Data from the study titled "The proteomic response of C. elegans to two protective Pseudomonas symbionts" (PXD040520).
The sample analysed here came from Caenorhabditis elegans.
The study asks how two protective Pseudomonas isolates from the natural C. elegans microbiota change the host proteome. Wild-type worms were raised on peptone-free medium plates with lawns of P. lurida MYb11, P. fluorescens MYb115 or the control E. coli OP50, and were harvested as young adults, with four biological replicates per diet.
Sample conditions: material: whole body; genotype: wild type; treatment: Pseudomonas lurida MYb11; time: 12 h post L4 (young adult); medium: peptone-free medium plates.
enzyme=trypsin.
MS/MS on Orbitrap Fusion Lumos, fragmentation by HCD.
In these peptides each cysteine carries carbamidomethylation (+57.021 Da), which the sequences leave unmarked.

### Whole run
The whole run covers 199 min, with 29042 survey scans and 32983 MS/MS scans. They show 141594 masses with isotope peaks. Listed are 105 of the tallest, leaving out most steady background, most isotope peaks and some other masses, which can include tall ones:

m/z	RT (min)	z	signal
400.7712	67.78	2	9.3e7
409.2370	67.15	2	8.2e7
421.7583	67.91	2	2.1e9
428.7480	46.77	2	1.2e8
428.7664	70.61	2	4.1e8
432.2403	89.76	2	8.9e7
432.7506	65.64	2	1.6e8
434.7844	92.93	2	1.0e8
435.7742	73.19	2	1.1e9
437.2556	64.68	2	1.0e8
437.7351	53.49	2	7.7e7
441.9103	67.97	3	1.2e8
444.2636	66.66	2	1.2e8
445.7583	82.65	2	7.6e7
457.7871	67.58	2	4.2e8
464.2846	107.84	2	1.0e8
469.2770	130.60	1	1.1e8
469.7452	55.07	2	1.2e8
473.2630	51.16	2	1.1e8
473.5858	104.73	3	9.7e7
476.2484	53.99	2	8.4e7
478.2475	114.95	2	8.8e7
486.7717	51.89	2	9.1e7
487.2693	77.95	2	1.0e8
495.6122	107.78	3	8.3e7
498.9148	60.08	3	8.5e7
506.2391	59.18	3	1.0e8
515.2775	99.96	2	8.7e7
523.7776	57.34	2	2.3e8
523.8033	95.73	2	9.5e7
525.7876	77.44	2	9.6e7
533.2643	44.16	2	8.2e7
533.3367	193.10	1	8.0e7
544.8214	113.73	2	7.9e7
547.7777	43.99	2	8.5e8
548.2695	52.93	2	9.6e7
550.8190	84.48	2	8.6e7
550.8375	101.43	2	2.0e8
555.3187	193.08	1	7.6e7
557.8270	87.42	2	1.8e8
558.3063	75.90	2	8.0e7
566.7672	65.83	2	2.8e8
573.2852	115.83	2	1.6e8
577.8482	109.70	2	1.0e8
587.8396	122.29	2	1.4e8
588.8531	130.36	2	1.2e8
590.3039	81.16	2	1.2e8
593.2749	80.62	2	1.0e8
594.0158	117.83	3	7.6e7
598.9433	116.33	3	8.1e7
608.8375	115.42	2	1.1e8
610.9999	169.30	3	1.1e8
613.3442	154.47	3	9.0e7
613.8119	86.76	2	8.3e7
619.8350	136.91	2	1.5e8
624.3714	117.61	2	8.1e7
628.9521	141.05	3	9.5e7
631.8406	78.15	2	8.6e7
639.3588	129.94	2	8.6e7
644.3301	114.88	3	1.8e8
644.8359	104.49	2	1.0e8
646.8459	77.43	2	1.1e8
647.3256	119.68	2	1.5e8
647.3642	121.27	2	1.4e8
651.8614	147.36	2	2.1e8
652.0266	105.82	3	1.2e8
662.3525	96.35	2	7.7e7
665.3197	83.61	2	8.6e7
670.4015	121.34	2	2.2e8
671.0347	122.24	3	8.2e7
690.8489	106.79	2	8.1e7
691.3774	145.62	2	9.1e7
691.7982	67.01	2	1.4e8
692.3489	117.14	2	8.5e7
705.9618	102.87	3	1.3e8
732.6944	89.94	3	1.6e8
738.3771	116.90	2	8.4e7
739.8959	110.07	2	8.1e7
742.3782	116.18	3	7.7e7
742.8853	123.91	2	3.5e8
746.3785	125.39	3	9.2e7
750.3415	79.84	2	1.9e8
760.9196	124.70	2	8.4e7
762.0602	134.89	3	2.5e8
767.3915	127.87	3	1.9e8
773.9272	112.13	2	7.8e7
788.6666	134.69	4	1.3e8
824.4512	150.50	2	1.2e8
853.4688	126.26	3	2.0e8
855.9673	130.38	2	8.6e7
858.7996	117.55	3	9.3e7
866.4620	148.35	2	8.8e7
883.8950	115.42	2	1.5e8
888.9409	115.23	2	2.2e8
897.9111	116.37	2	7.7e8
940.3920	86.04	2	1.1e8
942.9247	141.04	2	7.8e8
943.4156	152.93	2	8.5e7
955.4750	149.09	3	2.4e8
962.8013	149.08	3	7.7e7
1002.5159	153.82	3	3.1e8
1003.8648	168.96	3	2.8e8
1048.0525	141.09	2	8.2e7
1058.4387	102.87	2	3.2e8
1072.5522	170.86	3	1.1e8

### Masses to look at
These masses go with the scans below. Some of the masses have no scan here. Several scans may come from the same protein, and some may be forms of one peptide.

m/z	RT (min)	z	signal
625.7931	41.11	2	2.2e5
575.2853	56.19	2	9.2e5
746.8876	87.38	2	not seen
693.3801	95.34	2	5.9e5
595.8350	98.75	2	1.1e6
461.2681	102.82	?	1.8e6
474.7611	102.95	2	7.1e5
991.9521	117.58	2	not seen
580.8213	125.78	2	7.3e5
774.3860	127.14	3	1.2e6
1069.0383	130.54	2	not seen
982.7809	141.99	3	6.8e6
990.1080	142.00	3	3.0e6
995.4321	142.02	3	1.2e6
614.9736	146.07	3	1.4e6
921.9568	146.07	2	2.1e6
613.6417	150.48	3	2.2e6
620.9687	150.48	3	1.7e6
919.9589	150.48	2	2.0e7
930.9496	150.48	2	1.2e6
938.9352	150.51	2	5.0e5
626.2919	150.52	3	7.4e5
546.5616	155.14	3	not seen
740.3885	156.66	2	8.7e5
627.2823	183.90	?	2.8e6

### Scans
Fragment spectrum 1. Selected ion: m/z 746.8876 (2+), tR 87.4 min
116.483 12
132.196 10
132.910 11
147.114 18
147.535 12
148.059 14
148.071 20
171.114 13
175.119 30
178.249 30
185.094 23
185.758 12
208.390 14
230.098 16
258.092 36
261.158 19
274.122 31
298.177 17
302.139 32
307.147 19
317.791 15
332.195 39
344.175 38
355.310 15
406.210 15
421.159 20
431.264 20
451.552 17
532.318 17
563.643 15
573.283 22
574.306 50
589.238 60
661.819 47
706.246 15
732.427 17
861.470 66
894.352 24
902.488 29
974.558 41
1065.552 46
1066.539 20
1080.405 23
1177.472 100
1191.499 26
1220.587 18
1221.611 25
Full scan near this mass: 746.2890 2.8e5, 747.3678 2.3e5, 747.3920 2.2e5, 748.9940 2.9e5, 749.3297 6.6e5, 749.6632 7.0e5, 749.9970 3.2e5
Top candidate: LGTSCIETVTVAGGK
Conf.: firm
Competing matches: none found
Explained peaks:
* 147.114 = y1
* 171.114 = b2
* 261.158 = y3
* 332.195 = y4
* 431.264 = y5
* 532.318 = y6
* 732.427 = y8
* 861.470 = y9
* 974.558 = y10
* 1221.611 = y12

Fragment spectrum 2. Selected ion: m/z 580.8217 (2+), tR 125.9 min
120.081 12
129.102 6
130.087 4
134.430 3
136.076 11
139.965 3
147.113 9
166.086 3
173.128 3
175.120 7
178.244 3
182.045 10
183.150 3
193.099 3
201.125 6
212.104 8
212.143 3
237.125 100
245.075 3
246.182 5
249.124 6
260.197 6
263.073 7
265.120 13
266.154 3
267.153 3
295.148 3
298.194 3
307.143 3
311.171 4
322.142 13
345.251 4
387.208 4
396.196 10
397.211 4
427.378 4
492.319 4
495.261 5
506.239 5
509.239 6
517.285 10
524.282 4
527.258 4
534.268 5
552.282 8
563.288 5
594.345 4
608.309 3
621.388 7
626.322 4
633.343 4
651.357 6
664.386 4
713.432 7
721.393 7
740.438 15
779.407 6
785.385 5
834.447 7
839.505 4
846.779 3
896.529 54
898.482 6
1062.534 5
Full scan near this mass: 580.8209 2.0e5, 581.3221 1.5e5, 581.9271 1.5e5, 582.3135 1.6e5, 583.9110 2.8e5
Top candidate: TYGVTFFVVK
Conf.: firm
Competing matches: none found
Explained peaks:
* 120.081 = immonium F
* 129.102 = y1-H2O
* 130.087 = y1-NH3
* 136.076 = immonium Y
* 147.113 = y1
* 173.128 = internal VT-CO
* 201.125 = internal VT
* 237.125 = a2
* 246.182 = y2
* 249.124 = internal TF
* 265.120 = b2
* 322.142 = b3
* 345.251 = y3
* 396.196 = internal TFF
* 492.319 = y4
* 495.261 = internal VTFF
* 740.438 = y6
* 839.505 = y7
* 896.529 = y8

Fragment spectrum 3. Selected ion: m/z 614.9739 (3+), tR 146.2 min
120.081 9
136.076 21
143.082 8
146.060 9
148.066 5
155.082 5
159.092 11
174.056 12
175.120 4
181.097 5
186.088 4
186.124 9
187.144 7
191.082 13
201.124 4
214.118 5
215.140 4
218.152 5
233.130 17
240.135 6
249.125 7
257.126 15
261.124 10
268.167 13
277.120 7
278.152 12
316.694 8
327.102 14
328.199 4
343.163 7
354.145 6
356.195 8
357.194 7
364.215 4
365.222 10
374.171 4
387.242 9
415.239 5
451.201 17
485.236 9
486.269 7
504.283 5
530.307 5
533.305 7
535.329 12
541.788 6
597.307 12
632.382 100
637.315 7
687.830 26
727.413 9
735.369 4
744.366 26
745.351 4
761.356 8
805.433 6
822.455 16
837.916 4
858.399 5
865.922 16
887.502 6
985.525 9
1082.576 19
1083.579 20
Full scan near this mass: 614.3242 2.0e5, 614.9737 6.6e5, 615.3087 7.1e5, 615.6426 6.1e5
Top candidate: AANVEFEPYW(+3.99)PGLFAK
Conf.: good
Competing matches: none found
Explained peaks:
* 120.081 = immonium F
* 136.076 = immonium Y
* 143.082 = b2
* 155.082 = internal PG
* 159.092 = immonium W
* 186.088 = internal AN
* 186.124 = internal NV-CO
* 201.124 = y2-NH3
* 214.118 = internal NV
* 218.152 = y2
* 233.130 = internal PY-CO
* 249.125 = internal EF-CO
* 257.126 = b3
* 261.124 = internal PY
* 268.167 = y5++
* 277.120 = internal EF
* 316.694 = y6++
* 328.199 = a4
* 343.163 = internal NVE
* 354.145 = internal YW(+3.99)
* 356.195 = b4
* 365.222 = y3
* 374.171 = internal FEP
* 415.239 = internal PGLF
* 451.201 = internal PYW(+3.99)
* 485.236 = b5
* 535.329 = y5
* 541.788 = y9++
* 597.307 = y10-H2O++
* 632.382 = y6
* 735.369 = y12-H2O++
* 744.366 = y12++
* 761.356 = b7
* 805.433 = y7-NH3
* 822.455 = y7
* 858.399 = b8
* 985.525 = y8
* 1082.576 = y9
* 1083.579 = y9 isotope

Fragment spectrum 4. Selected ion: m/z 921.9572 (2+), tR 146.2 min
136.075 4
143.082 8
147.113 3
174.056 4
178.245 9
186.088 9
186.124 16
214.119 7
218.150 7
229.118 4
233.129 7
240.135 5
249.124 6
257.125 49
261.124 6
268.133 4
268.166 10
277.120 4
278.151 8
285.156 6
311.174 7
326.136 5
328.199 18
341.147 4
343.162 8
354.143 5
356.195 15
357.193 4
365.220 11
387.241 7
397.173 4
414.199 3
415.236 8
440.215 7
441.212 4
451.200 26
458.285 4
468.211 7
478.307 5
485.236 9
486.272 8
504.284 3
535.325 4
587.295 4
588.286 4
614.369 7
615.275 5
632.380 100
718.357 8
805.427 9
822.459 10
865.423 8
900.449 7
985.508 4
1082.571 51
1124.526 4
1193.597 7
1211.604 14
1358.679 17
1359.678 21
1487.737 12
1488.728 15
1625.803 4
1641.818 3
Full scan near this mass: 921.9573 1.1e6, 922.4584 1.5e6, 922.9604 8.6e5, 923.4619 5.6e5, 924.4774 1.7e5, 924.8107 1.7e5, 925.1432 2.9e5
Same neutral mass as scan 3, in a different charge state and at about the same time. Shared peaks include scan 3's b5, y2, y3, y5, y6, y7, y8 and y9.
Top candidate: AANVEFEPYW(+3.99)PGLFAK
Conf.: good
Competing matches: none found
Explained peaks:
* 136.075 = immonium Y
* 143.082 = b2
* 147.113 = y1
* 186.088 = internal AN
* 186.124 = internal NV-CO
* 214.119 = internal NV
* 218.150 = y2
* 229.118 = internal VE
* 233.129 = internal PY-CO
* 249.124 = internal EF-CO
* 257.125 = b3
* 261.124 = internal PY
* 268.166 = internal PGL
* 277.120 = internal EF
* 285.156 = internal ANV
* 328.199 = a4
* 343.162 = internal NVE
* 354.143 = internal YW(+3.99)
* 356.195 = b4
* 365.220 = y3
* 414.199 = internal ANVE
* 415.236 = internal PGLF
* 451.200 = internal PYW(+3.99)
* 468.211 = b5-NH3
* 478.307 = y4
* 485.236 = b5
* 486.272 = internal PGLFA
* 535.325 = y5
* 615.275 = b6-NH3
* 632.380 = y6
* 718.357 = internal PYW(+3.99)PGL
* 805.427 = y7-NH3
* 822.459 = y7
* 985.508 = y8
* 1082.571 = y9
* 1193.597 = y10-H2O
* 1211.604 = y10
* 1358.679 = y11
* 1359.678 = y11 isotope
* 1487.737 = y12
* 1488.728 = y12 isotope

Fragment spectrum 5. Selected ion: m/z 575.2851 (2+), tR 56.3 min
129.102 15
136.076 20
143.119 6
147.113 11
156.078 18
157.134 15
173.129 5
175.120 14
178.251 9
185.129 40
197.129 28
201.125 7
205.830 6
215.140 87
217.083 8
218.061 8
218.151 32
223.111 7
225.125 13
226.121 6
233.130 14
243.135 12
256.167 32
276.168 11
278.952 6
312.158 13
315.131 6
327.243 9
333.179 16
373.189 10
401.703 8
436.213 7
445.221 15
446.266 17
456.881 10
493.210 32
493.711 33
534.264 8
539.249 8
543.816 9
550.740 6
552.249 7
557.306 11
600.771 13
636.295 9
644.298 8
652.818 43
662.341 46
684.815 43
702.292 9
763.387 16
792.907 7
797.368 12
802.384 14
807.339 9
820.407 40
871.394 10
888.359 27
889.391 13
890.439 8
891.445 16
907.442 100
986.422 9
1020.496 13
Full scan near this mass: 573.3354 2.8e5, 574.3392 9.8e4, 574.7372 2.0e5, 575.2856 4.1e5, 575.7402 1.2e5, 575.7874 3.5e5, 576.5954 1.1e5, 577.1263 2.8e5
Top candidate: ELSGTSELDAK
Conf.: firm
Competing matches: none found
Explained peaks:
* 129.102 = y1-H2O
* 147.113 = y1
* 201.125 = y2-NH3
* 215.140 = a2
* 217.083 = internal SE
* 218.151 = y2
* 225.125 = b2-H2O
* 243.135 = b2
* 312.158 = b3-H2O
* 333.179 = y3
* 373.189 = y7-H2O++
* 401.703 = y8-H2O++
* 445.221 = y9-H2O++
* 446.266 = y4
* 662.341 = y6
* 763.387 = y7
* 820.407 = y8
* 907.442 = y9

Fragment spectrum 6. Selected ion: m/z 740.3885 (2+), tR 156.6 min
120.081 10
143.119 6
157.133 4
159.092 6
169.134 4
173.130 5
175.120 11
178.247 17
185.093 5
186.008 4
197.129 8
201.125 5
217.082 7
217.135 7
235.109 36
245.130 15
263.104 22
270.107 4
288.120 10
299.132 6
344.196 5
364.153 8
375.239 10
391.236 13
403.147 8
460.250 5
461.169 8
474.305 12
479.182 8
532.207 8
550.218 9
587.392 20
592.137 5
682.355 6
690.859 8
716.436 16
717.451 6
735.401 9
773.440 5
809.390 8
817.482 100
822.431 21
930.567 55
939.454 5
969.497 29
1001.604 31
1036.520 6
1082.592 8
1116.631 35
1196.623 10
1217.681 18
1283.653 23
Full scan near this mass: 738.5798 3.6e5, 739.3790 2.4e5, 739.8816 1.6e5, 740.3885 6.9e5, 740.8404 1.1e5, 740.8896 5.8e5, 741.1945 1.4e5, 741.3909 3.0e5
Top candidate: DFTDAITEIVTVR
Conf.: firm
Competing matches: none found
Explained peaks:
* 120.081 = immonium F
* 173.130 = internal VT-CO
* 175.120 = y1
* 201.125 = internal VT
* 217.082 = internal TD
* 235.109 = a2
* 263.104 = b2
* 288.120 = internal TDA
* 364.153 = b3
* 375.239 = y3
* 461.169 = b4-H2O
* 474.305 = y4
* 479.182 = b4
* 532.207 = b5-H2O
* 550.218 = b5
* 587.392 = y5
* 716.436 = y6
* 817.482 = y7
* 930.567 = y8
* 1001.604 = y9
* 1116.631 = y10
* 1217.681 = y11

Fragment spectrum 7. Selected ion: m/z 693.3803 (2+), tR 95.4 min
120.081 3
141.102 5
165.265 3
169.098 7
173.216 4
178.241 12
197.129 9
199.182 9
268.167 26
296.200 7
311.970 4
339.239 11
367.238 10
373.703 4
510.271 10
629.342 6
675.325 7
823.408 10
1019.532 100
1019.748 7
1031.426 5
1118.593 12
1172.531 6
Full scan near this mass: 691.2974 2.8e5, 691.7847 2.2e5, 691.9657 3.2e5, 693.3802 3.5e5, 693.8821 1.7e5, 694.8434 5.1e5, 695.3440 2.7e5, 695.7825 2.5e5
Top candidate: APVVPVTGGFQTGR
Conf.: good
Competing matches: none found
Explained peaks:
* 120.081 = immonium F
* 141.102 = a2
* 169.098 = b2
* 197.129 = internal PV
* 268.167 = b3
* 296.200 = internal PVV
* 339.239 = a4
* 367.238 = b4
* 510.271 = y10++
* 823.408 = y8
* 1019.532 = y10
* 1118.593 = y11

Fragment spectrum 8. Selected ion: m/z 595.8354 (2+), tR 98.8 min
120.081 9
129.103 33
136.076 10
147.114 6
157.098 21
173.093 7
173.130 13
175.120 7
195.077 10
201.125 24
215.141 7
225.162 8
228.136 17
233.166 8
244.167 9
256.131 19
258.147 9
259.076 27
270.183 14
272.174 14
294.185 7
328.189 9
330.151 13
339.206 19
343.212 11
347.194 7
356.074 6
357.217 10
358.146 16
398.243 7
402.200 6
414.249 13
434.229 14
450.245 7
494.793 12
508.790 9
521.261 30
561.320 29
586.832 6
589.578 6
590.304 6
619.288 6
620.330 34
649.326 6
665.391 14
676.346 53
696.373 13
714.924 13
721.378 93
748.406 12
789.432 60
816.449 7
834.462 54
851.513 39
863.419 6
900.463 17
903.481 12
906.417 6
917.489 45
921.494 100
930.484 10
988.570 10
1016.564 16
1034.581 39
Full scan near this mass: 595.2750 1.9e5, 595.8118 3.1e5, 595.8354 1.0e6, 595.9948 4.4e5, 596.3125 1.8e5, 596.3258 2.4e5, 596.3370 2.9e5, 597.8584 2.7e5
Top candidate: GVLSLTVSSAEK
Conf.: firm
Competing matches: none found
Explained peaks:
* 129.103 = a2
* 147.114 = y1
* 157.098 = b2
* 173.130 = internal LS-CO
* 201.125 = internal LS
* 215.141 = internal LT
* 258.147 = y2-H2O
* 270.183 = b3
* 339.206 = b4-H2O
* 347.194 = y3
* 357.217 = b4
* 434.229 = y4
* 508.790 = y10-H2O++
* 521.261 = y5
* 586.832 = precursor-H2O++
* 620.330 = y6
* 721.378 = y7
* 816.449 = y8-H2O
* 834.462 = y8
* 903.481 = y9-H2O
* 921.494 = y9
* 1016.564 = y10-H2O
* 1034.581 = y10

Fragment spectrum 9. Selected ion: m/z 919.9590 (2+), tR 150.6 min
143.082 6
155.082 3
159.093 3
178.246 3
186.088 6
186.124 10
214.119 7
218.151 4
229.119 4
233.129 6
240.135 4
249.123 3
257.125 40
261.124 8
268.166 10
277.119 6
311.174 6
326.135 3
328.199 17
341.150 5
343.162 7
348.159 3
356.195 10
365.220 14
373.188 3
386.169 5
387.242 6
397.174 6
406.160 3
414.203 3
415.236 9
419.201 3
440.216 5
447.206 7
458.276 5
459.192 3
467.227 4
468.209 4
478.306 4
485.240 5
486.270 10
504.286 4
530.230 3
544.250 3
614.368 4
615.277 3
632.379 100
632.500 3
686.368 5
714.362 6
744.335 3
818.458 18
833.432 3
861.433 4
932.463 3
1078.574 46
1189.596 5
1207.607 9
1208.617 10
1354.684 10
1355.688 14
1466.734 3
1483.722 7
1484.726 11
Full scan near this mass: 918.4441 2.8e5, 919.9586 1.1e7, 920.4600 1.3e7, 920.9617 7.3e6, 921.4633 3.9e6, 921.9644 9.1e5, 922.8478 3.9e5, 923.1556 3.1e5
Against scan 4, the neutral mass is about 4.00 Da lighter. The peaks in common include scan 4's b2, b3, b4, b5, y2, y3, y4 and y6. Moved by the same mass: scan 4's y7 to 818.458, y9 to 1078.574, y10 to 1207.607, y11 to 1354.684, y12 to 1483.722.
Top candidate: AANVEFEPYWPGLFAK
Conf.: firm
Competing matches: none found
Explained peaks:
* 143.082 = b2
* 155.082 = internal PG
* 159.093 = immonium W
* 186.088 = internal AN
* 186.124 = internal NV-CO
* 214.119 = internal NV
* 218.151 = y2
* 229.119 = internal VE
* 233.129 = internal PY-CO
* 249.123 = internal EF-CO
* 257.125 = b3
* 261.124 = internal PY
* 268.166 = internal PGL
* 277.119 = internal EF
* 328.199 = a4
* 343.162 = internal NVE
* 356.195 = b4
* 365.220 = y3
* 406.160 = internal EFE
* 414.203 = internal ANVE
* 415.236 = internal PGLF
* 447.206 = internal PYW
* 467.227 = b5-H2O
* 468.209 = b5-NH3
* 478.306 = y4
* 485.240 = b5
* 486.270 = internal PGLFA
* 615.277 = b6-NH3
* 632.379 = y6
* 714.362 = internal PYWPGL
* 818.458 = y7
* 1078.574 = y9
* 1189.596 = y10-H2O
* 1207.607 = y10
* 1208.617 = y10 isotope
* 1354.684 = y11
* 1355.688 = y11 isotope
* 1483.722 = y12
* 1484.726 = y12 isotope

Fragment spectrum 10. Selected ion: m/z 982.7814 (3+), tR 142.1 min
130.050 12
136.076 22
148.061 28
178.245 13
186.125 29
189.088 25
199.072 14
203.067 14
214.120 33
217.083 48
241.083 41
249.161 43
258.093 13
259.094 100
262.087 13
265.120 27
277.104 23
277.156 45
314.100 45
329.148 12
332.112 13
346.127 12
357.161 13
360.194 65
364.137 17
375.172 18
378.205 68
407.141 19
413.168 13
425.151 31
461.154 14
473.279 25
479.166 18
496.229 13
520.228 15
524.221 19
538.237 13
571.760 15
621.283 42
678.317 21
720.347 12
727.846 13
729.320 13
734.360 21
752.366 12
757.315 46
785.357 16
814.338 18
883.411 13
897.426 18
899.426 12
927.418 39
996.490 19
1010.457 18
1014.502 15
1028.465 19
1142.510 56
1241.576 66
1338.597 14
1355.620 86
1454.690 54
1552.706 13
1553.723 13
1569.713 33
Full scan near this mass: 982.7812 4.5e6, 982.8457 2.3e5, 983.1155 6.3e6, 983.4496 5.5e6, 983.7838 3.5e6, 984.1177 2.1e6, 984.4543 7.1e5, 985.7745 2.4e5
Top candidate: LYTLCTYVPCTNFHGLTNVNVDSEE
Conf.: good
Competing matches: none found
Explained peaks:
* 130.050 = y1-H2O
* 136.076 = immonium Y
* 148.061 = y1
* 249.161 = a2
* 259.094 = y2-H2O
* 277.104 = y2
* 277.156 = b2
* 314.100 = internal DSE-H2O
* 329.148 = internal NVD
* 332.112 = internal DSE
* 346.127 = y3-H2O
* 357.161 = internal VPC
* 360.194 = b3-H2O
* 364.137 = y3
* 375.172 = internal TLC
* 378.205 = b3
* 407.141 = internal CTY-H2O
* 425.151 = internal CTY
* 461.154 = y4-H2O
* 473.279 = b4-H2O
* 479.166 = y4
* 520.228 = internal YVPC
* 524.221 = internal CTYV
* 538.237 = internal YTLC
* 734.360 = b6-H2O
* 752.366 = b6
* 757.315 = internal PCTNFH
* 897.426 = b7-H2O
* 996.490 = b8-H2O
* 1014.502 = b8

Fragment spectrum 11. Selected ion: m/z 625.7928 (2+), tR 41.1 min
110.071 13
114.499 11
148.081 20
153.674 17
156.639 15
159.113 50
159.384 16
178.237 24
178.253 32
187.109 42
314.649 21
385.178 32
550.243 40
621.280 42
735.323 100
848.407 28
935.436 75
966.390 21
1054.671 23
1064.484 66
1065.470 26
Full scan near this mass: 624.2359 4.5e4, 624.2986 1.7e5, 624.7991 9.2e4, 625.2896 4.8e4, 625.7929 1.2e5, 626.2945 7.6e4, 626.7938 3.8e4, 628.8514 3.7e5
Top candidate: SVESINASCQR
Conf.: firm
Competing matches: none found
Explained peaks:
* 159.113 = a2
* 187.109 = b2
* 385.178 = b4-H2O
* 550.243 = y4
* 621.280 = y5
* 735.323 = y6
* 848.407 = y7
* 935.436 = y8
* 1064.484 = y9

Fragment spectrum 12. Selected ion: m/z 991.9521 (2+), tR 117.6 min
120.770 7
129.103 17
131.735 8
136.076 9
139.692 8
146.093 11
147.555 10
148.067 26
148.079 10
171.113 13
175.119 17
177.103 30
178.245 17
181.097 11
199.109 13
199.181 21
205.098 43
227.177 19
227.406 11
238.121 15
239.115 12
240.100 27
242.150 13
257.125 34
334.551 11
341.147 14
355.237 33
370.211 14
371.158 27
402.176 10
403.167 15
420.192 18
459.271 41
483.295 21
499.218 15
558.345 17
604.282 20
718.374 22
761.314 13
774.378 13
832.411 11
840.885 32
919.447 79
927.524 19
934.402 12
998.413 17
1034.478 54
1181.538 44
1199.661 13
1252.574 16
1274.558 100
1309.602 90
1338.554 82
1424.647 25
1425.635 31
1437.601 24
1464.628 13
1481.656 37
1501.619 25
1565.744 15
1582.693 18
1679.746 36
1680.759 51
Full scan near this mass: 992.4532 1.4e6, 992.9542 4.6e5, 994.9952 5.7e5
Top candidate: GFVPTGN(+0.98)GAFDSNCVGNIR
Conf.: firm
Competing matches: none found
Explained peaks:
* 175.119 = y1
* 177.103 = a2
* 205.098 = b2
* 371.158 = internal PTGN(+0.98)
* 459.271 = y4
* 499.218 = internal PTGN(+0.98)GA
* 558.345 = y5
* 718.374 = y6
* 832.411 = y7
* 919.447 = y8
* 1034.478 = y9
* 1181.538 = y10
* 1252.574 = y11
* 1309.602 = y12
* 1424.647 = y13
* 1464.628 = y14-NH3
* 1481.656 = y14
* 1582.693 = y15
* 1679.746 = y16
* 1680.759 = y16 isotope

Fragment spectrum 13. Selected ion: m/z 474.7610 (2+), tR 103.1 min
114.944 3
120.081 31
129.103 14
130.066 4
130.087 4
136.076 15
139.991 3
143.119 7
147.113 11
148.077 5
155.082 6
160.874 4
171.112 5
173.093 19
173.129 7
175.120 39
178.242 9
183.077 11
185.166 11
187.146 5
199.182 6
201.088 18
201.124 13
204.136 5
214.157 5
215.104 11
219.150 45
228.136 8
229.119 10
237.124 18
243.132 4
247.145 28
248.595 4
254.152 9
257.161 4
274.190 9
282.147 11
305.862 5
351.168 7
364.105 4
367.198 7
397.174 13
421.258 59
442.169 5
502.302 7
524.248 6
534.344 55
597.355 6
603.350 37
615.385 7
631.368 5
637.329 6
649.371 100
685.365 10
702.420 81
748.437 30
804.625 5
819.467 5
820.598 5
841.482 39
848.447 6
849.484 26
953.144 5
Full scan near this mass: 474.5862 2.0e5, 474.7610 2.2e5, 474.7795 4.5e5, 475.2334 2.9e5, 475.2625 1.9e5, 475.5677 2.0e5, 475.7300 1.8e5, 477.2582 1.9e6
Top candidate: EAVDIFVR
Conf.: firm
Competing matches: none found
Explained peaks:
* 120.081 = immonium F
* 143.119 = internal AV-CO
* 171.112 = internal AV
* 173.093 = a2
* 175.120 = y1
* 183.077 = b2-H2O
* 201.088 = b2
* 201.124 = internal DI-CO
* 215.104 = internal VD
* 219.150 = internal FV-CO
* 229.119 = internal DI
* 247.145 = internal FV
* 257.161 = y2-NH3
* 274.190 = y2
* 282.147 = b3-H2O
* 397.174 = b4-H2O
* 421.258 = y3
* 534.344 = y4
* 631.368 = y5-H2O
* 649.371 = y5
* 748.437 = y6
* 819.467 = y7

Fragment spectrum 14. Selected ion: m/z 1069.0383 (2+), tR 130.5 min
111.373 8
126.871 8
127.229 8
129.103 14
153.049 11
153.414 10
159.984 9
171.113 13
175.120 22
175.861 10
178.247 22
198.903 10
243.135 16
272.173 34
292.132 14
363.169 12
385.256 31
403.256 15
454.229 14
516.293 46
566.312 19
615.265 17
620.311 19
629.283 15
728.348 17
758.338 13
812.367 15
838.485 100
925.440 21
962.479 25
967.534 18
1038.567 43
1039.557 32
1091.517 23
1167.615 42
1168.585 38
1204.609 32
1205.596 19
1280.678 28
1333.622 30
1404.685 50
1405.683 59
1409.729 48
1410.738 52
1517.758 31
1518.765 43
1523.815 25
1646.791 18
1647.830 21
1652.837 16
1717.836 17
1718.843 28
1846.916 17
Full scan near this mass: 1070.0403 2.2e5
Top candidate: AVEDAEIELEAEPQIDIPR
Conf.: firm
Competing matches: none found
Explained peaks:
* 171.113 = b2
* 175.120 = y1
* 272.173 = y2
* 385.256 = y3
* 454.229 = internal PQID
* 615.265 = b6
* 728.348 = b7
* 838.485 = y7
* 967.534 = y8
* 1038.567 = y9
* 1167.615 = y10
* 1280.678 = y11
* 1409.729 = y12
* 1410.738 = y12 isotope

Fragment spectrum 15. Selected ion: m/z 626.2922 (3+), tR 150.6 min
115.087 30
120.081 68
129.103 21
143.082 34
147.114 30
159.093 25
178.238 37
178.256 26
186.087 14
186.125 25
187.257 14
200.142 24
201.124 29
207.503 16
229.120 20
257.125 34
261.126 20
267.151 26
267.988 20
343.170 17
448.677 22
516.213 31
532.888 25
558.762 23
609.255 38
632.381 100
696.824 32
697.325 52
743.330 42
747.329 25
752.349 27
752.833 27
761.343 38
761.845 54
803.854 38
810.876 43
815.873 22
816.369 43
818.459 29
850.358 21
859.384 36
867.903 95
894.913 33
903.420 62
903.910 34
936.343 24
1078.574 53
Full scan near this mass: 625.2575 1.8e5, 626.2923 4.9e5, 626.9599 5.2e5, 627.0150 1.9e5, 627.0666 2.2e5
Compared with scan 9, the neutral mass is about 37.95 Da heavier. Shared peaks include scan 9's b2, b3, y6, y7 and y9.
Top candidate: AANVEFEPYWPGLFAK with a calcium ion in place of two protons (+37.947 Da); the site is not settled
Conf.: good
Competing matches: none found
Explained peaks:
* 115.087 = a2
* 120.081 = immonium F
* 129.103 = y1-H2O
* 143.082 = b2
* 147.114 = y1
* 159.093 = immonium W
* 186.087 = internal AN
* 200.142 = y2-H2O
* 201.124 = y2-NH3
* 229.120 = internal VE
* 257.125 = b3
* 261.126 = internal PY
* 632.381 = y6
* 696.824 = y11++
* 697.325 = y11++ isotope
* 752.833 = y12-NH3++
* 761.343 = y12++
* 761.845 = y12++ isotope
* 810.876 = y13++
* 818.459 = y7
* 859.384 = y14-NH3++
* 867.903 = y14++
* 894.913 = y15-NH3++
* 903.420 = y15++
* 1078.574 = y9

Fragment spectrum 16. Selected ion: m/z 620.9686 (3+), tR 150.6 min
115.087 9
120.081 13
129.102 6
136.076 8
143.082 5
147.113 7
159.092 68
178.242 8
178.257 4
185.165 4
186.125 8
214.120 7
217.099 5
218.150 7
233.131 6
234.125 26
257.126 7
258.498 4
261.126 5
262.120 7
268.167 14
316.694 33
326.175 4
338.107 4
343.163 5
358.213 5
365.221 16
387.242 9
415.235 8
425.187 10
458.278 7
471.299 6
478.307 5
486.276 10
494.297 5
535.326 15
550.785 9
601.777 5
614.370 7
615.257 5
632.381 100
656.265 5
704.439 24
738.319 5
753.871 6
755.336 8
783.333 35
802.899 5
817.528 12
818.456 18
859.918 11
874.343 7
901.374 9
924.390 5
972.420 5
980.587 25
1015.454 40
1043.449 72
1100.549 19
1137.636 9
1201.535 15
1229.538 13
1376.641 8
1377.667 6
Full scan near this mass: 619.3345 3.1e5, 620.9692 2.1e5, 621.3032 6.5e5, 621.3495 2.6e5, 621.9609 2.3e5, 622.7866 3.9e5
Relative to scan 9, this peptide measures about 21.98 Da heavier. Recurring here: that scan's b2, b3, y2, y3, y4, y6 and y7.
Top candidate: AANVEFEPYWPGLFAK + a sodium ion in place of a proton (+21.982 Da) (site open)
Conf.: good
Competing matches: none found
Explained peaks:
* 115.087 = a2
* 120.081 = immonium F
* 129.102 = y1-H2O
* 136.076 = immonium Y
* 143.082 = b2
* 147.113 = y1
* 159.092 = immonium W
* 186.125 = internal NV-CO
* 214.120 = internal NV
* 218.150 = y2
* 233.131 = internal PY-CO
* 257.126 = b3
* 261.126 = internal PY
* 268.167 = y5++
* 316.694 = y6++
* 343.163 = internal NVE
* 365.221 = y3
* 415.235 = internal PGLF
* 478.307 = y4
* 486.276 = internal PGLFA
* 535.326 = y5
* 632.381 = y6
* 755.336 = a7
* 783.333 = b7
* 802.899 = y13++
* 818.456 = y7
* 859.918 = y14++
* 1015.454 = a9
* 1043.449 = b9
* 1201.535 = a10
* 1229.538 = b10

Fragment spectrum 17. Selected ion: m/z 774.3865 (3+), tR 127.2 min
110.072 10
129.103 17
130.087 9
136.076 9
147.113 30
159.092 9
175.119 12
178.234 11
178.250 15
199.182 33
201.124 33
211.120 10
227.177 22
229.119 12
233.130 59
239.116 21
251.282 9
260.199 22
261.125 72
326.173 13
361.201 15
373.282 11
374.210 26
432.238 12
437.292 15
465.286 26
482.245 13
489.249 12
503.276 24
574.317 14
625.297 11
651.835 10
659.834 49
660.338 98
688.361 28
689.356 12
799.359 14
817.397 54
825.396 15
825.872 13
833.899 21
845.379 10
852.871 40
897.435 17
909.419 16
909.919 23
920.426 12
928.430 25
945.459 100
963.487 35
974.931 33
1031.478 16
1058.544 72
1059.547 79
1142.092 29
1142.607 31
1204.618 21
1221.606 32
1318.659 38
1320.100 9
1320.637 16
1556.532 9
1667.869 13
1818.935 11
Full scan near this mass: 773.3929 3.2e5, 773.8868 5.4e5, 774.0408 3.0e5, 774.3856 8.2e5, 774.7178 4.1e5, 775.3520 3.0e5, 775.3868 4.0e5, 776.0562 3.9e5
Top candidate: unidentified

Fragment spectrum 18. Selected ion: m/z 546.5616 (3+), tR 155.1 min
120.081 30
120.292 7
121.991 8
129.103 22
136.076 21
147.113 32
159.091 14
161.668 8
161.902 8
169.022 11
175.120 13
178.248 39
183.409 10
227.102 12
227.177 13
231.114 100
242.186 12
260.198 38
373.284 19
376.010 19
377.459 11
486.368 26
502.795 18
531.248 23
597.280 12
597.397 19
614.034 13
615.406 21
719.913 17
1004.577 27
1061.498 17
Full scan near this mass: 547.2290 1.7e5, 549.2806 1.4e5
Top candidate: unassigned

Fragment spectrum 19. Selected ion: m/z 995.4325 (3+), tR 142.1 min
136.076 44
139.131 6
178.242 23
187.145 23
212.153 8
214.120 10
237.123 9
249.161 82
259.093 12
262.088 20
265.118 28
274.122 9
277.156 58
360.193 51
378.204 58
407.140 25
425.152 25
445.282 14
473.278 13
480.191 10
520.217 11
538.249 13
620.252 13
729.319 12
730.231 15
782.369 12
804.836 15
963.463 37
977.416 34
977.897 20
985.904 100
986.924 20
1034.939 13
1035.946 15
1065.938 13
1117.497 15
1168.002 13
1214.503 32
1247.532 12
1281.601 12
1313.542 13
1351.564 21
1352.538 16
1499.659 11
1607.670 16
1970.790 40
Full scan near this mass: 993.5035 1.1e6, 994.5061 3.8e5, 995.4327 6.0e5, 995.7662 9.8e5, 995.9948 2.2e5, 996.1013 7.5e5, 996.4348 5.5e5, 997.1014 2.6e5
Top candidate: LYTLCTYVPCTNFHGLTNVNVDSEE with a potassium ion in place of a proton (+37.956 Da); the site is not settled
Conf.: tentative
Competing matches: none found
Explained peaks:
* 136.076 = immonium Y
* 214.120 = internal NV
* 237.123 = internal YT-CO
* 249.161 = a2
* 259.093 = y2-H2O
* 262.088 = internal CT
* 265.118 = internal YT
* 274.122 = internal LC
* 277.156 = b2
* 360.193 = b3-H2O
* 378.204 = b3
* 407.140 = internal CTY-H2O
* 425.152 = internal CTY
* 473.278 = b4-H2O
* 620.252 = internal PCTNF
* 730.231 = y6
* 985.904 = y17++
* 1214.503 = y11
* 1247.532 = y21++
* 1351.564 = y12
* 1970.790 = y17

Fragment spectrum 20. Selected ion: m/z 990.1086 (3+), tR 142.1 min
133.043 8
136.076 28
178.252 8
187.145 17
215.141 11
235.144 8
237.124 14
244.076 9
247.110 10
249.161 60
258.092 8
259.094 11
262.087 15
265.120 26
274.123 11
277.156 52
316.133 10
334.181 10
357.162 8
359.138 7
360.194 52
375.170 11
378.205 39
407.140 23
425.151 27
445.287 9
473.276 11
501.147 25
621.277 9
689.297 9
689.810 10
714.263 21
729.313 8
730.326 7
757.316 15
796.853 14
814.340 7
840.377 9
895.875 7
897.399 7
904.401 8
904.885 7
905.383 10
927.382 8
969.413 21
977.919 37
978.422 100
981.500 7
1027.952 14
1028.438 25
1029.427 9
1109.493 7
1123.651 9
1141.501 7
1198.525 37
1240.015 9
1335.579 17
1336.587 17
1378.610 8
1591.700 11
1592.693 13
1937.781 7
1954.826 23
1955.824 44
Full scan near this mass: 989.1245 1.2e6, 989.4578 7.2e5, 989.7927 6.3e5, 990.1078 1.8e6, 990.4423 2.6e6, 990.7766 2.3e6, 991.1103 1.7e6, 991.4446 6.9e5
Top candidate: LYTLCTYVPCTNFHGLTNVNVDSEE plus a sodium ion in place of a proton (+21.982 Da), site not determined
Conf.: tentative
Competing matches: none found
Explained peaks:
* 133.043 = immonium C(cam)
* 136.076 = immonium Y
* 187.145 = internal TL-CO
* 215.141 = internal TL
* 237.124 = internal YT-CO
* 244.076 = internal CT-H2O
* 247.110 = internal YT-H2O
* 249.161 = a2
* 258.092 = internal PC
* 262.087 = internal CT
* 265.120 = internal YT
* 274.123 = internal LC
* 277.156 = b2
* 357.162 = internal VPC
* 359.138 = internal PCT
* 360.194 = b3-H2O
* 375.170 = internal TLC
* 378.205 = b3
* 407.140 = internal CTY-H2O
* 425.151 = internal CTY
* 473.276 = b4-H2O
* 501.147 = y4
* 714.263 = y6
* 757.316 = internal PCTNFH
* 840.377 = y15-H2O++
* 927.382 = y8
* 969.413 = y17-NH3++
* 977.919 = y17++
* 1141.501 = y10
* 1198.525 = y11
* 1335.579 = y12
* 1336.587 = y12 isotope
* 1937.781 = y17-NH3
* 1954.826 = y17
* 1955.824 = y17 isotope

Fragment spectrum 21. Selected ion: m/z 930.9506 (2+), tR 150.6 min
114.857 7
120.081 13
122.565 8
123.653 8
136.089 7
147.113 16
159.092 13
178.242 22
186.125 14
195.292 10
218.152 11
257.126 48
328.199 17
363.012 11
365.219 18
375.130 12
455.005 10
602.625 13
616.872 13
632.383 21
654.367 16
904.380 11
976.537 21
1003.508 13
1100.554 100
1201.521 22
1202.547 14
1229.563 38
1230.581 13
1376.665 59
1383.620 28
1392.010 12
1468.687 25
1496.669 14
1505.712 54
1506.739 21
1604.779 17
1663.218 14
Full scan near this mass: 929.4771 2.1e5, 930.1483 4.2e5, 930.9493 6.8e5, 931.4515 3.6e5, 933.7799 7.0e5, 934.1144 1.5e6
The same neutral mass and time as scan 16, whose b3, b10, y2, y3 and y6 recur. So it is probably the same peptide, though this scan can't settle it alone.
Top candidate: none found

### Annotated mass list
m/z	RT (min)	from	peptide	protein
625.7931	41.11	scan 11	SVESINASCQR	tln-1
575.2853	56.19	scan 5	ELSGTSELDAK	tln-1
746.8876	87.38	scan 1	LGTSCIETVTVAGGK	tln-1
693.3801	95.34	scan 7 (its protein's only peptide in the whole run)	APVVPVTGGFQTGR	col-58 (rests on one peptide)
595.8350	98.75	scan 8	GVLSLTVSSAEK	tln-1
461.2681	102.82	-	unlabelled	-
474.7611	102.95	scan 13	EAVDIFVR	tln-1
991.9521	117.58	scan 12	GFVPTGN(+0.98)GAFDSNCVGNIR	lys-2
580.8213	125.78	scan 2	TYGVTFFVVK	tln-1
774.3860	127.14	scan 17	unlabelled	-
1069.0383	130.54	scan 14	AVEDAEIELEAEPQIDIPR	tln-1
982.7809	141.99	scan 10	LYTLCTYVPCTNFHGLTNVNVDSEE	rpl-31
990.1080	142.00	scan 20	LYTLCTYVPCTNFHGLTNVNVDSEE with a sodium ion in place of a proton (+21.982 Da) (unlocalised) (only a guess)	rpl-31, if the peptide is right
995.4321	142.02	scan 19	LYTLCTYVPCTNFHGLTNVNVDSEE with a potassium ion in place of a proton (+37.956 Da) (unlocalised) (only a guess)	rpl-31, if the peptide is right
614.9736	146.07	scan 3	AANVEFEPYW(+3.99)PGLFAK	rplp-1
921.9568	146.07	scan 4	AANVEFEPYW(+3.99)PGLFAK	rplp-1
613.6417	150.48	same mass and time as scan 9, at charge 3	AANVEFEPYWPGLFAK	rplp-1
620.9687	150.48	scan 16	AANVEFEPYWPGLFAK with a sodium ion in place of a proton (+21.982 Da); the site is not settled	rplp-1
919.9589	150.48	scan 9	AANVEFEPYWPGLFAK	rplp-1
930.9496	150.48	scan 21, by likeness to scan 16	AANVEFEPYWPGLFAK + a sodium ion in place of a proton (+21.982 Da) (site open)	rplp-1
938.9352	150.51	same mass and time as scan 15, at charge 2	AANVEFEPYWPGLFAK and a calcium ion in place of two protons (+37.947 Da), position not fixed by the fragments	rplp-1
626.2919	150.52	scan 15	AANVEFEPYWPGLFAK and a calcium ion in place of two protons (+37.947 Da), position not fixed by the fragments	rplp-1
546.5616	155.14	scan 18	unlabelled	-
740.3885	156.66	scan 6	DFTDAITEIVTVR	tln-1
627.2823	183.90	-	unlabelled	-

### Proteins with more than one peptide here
- Scans 1, 2, 5, 6, 8, 11, 13 and 14: 8 peptides of FERM domain-containing protein (tln-1, G5EGK1). These scans cover residues 2-13, 313-323, 335-344, 539-557, 1164-1176, 1281-1288, 1485-1495 and 1934-1948 of its 2553 residues.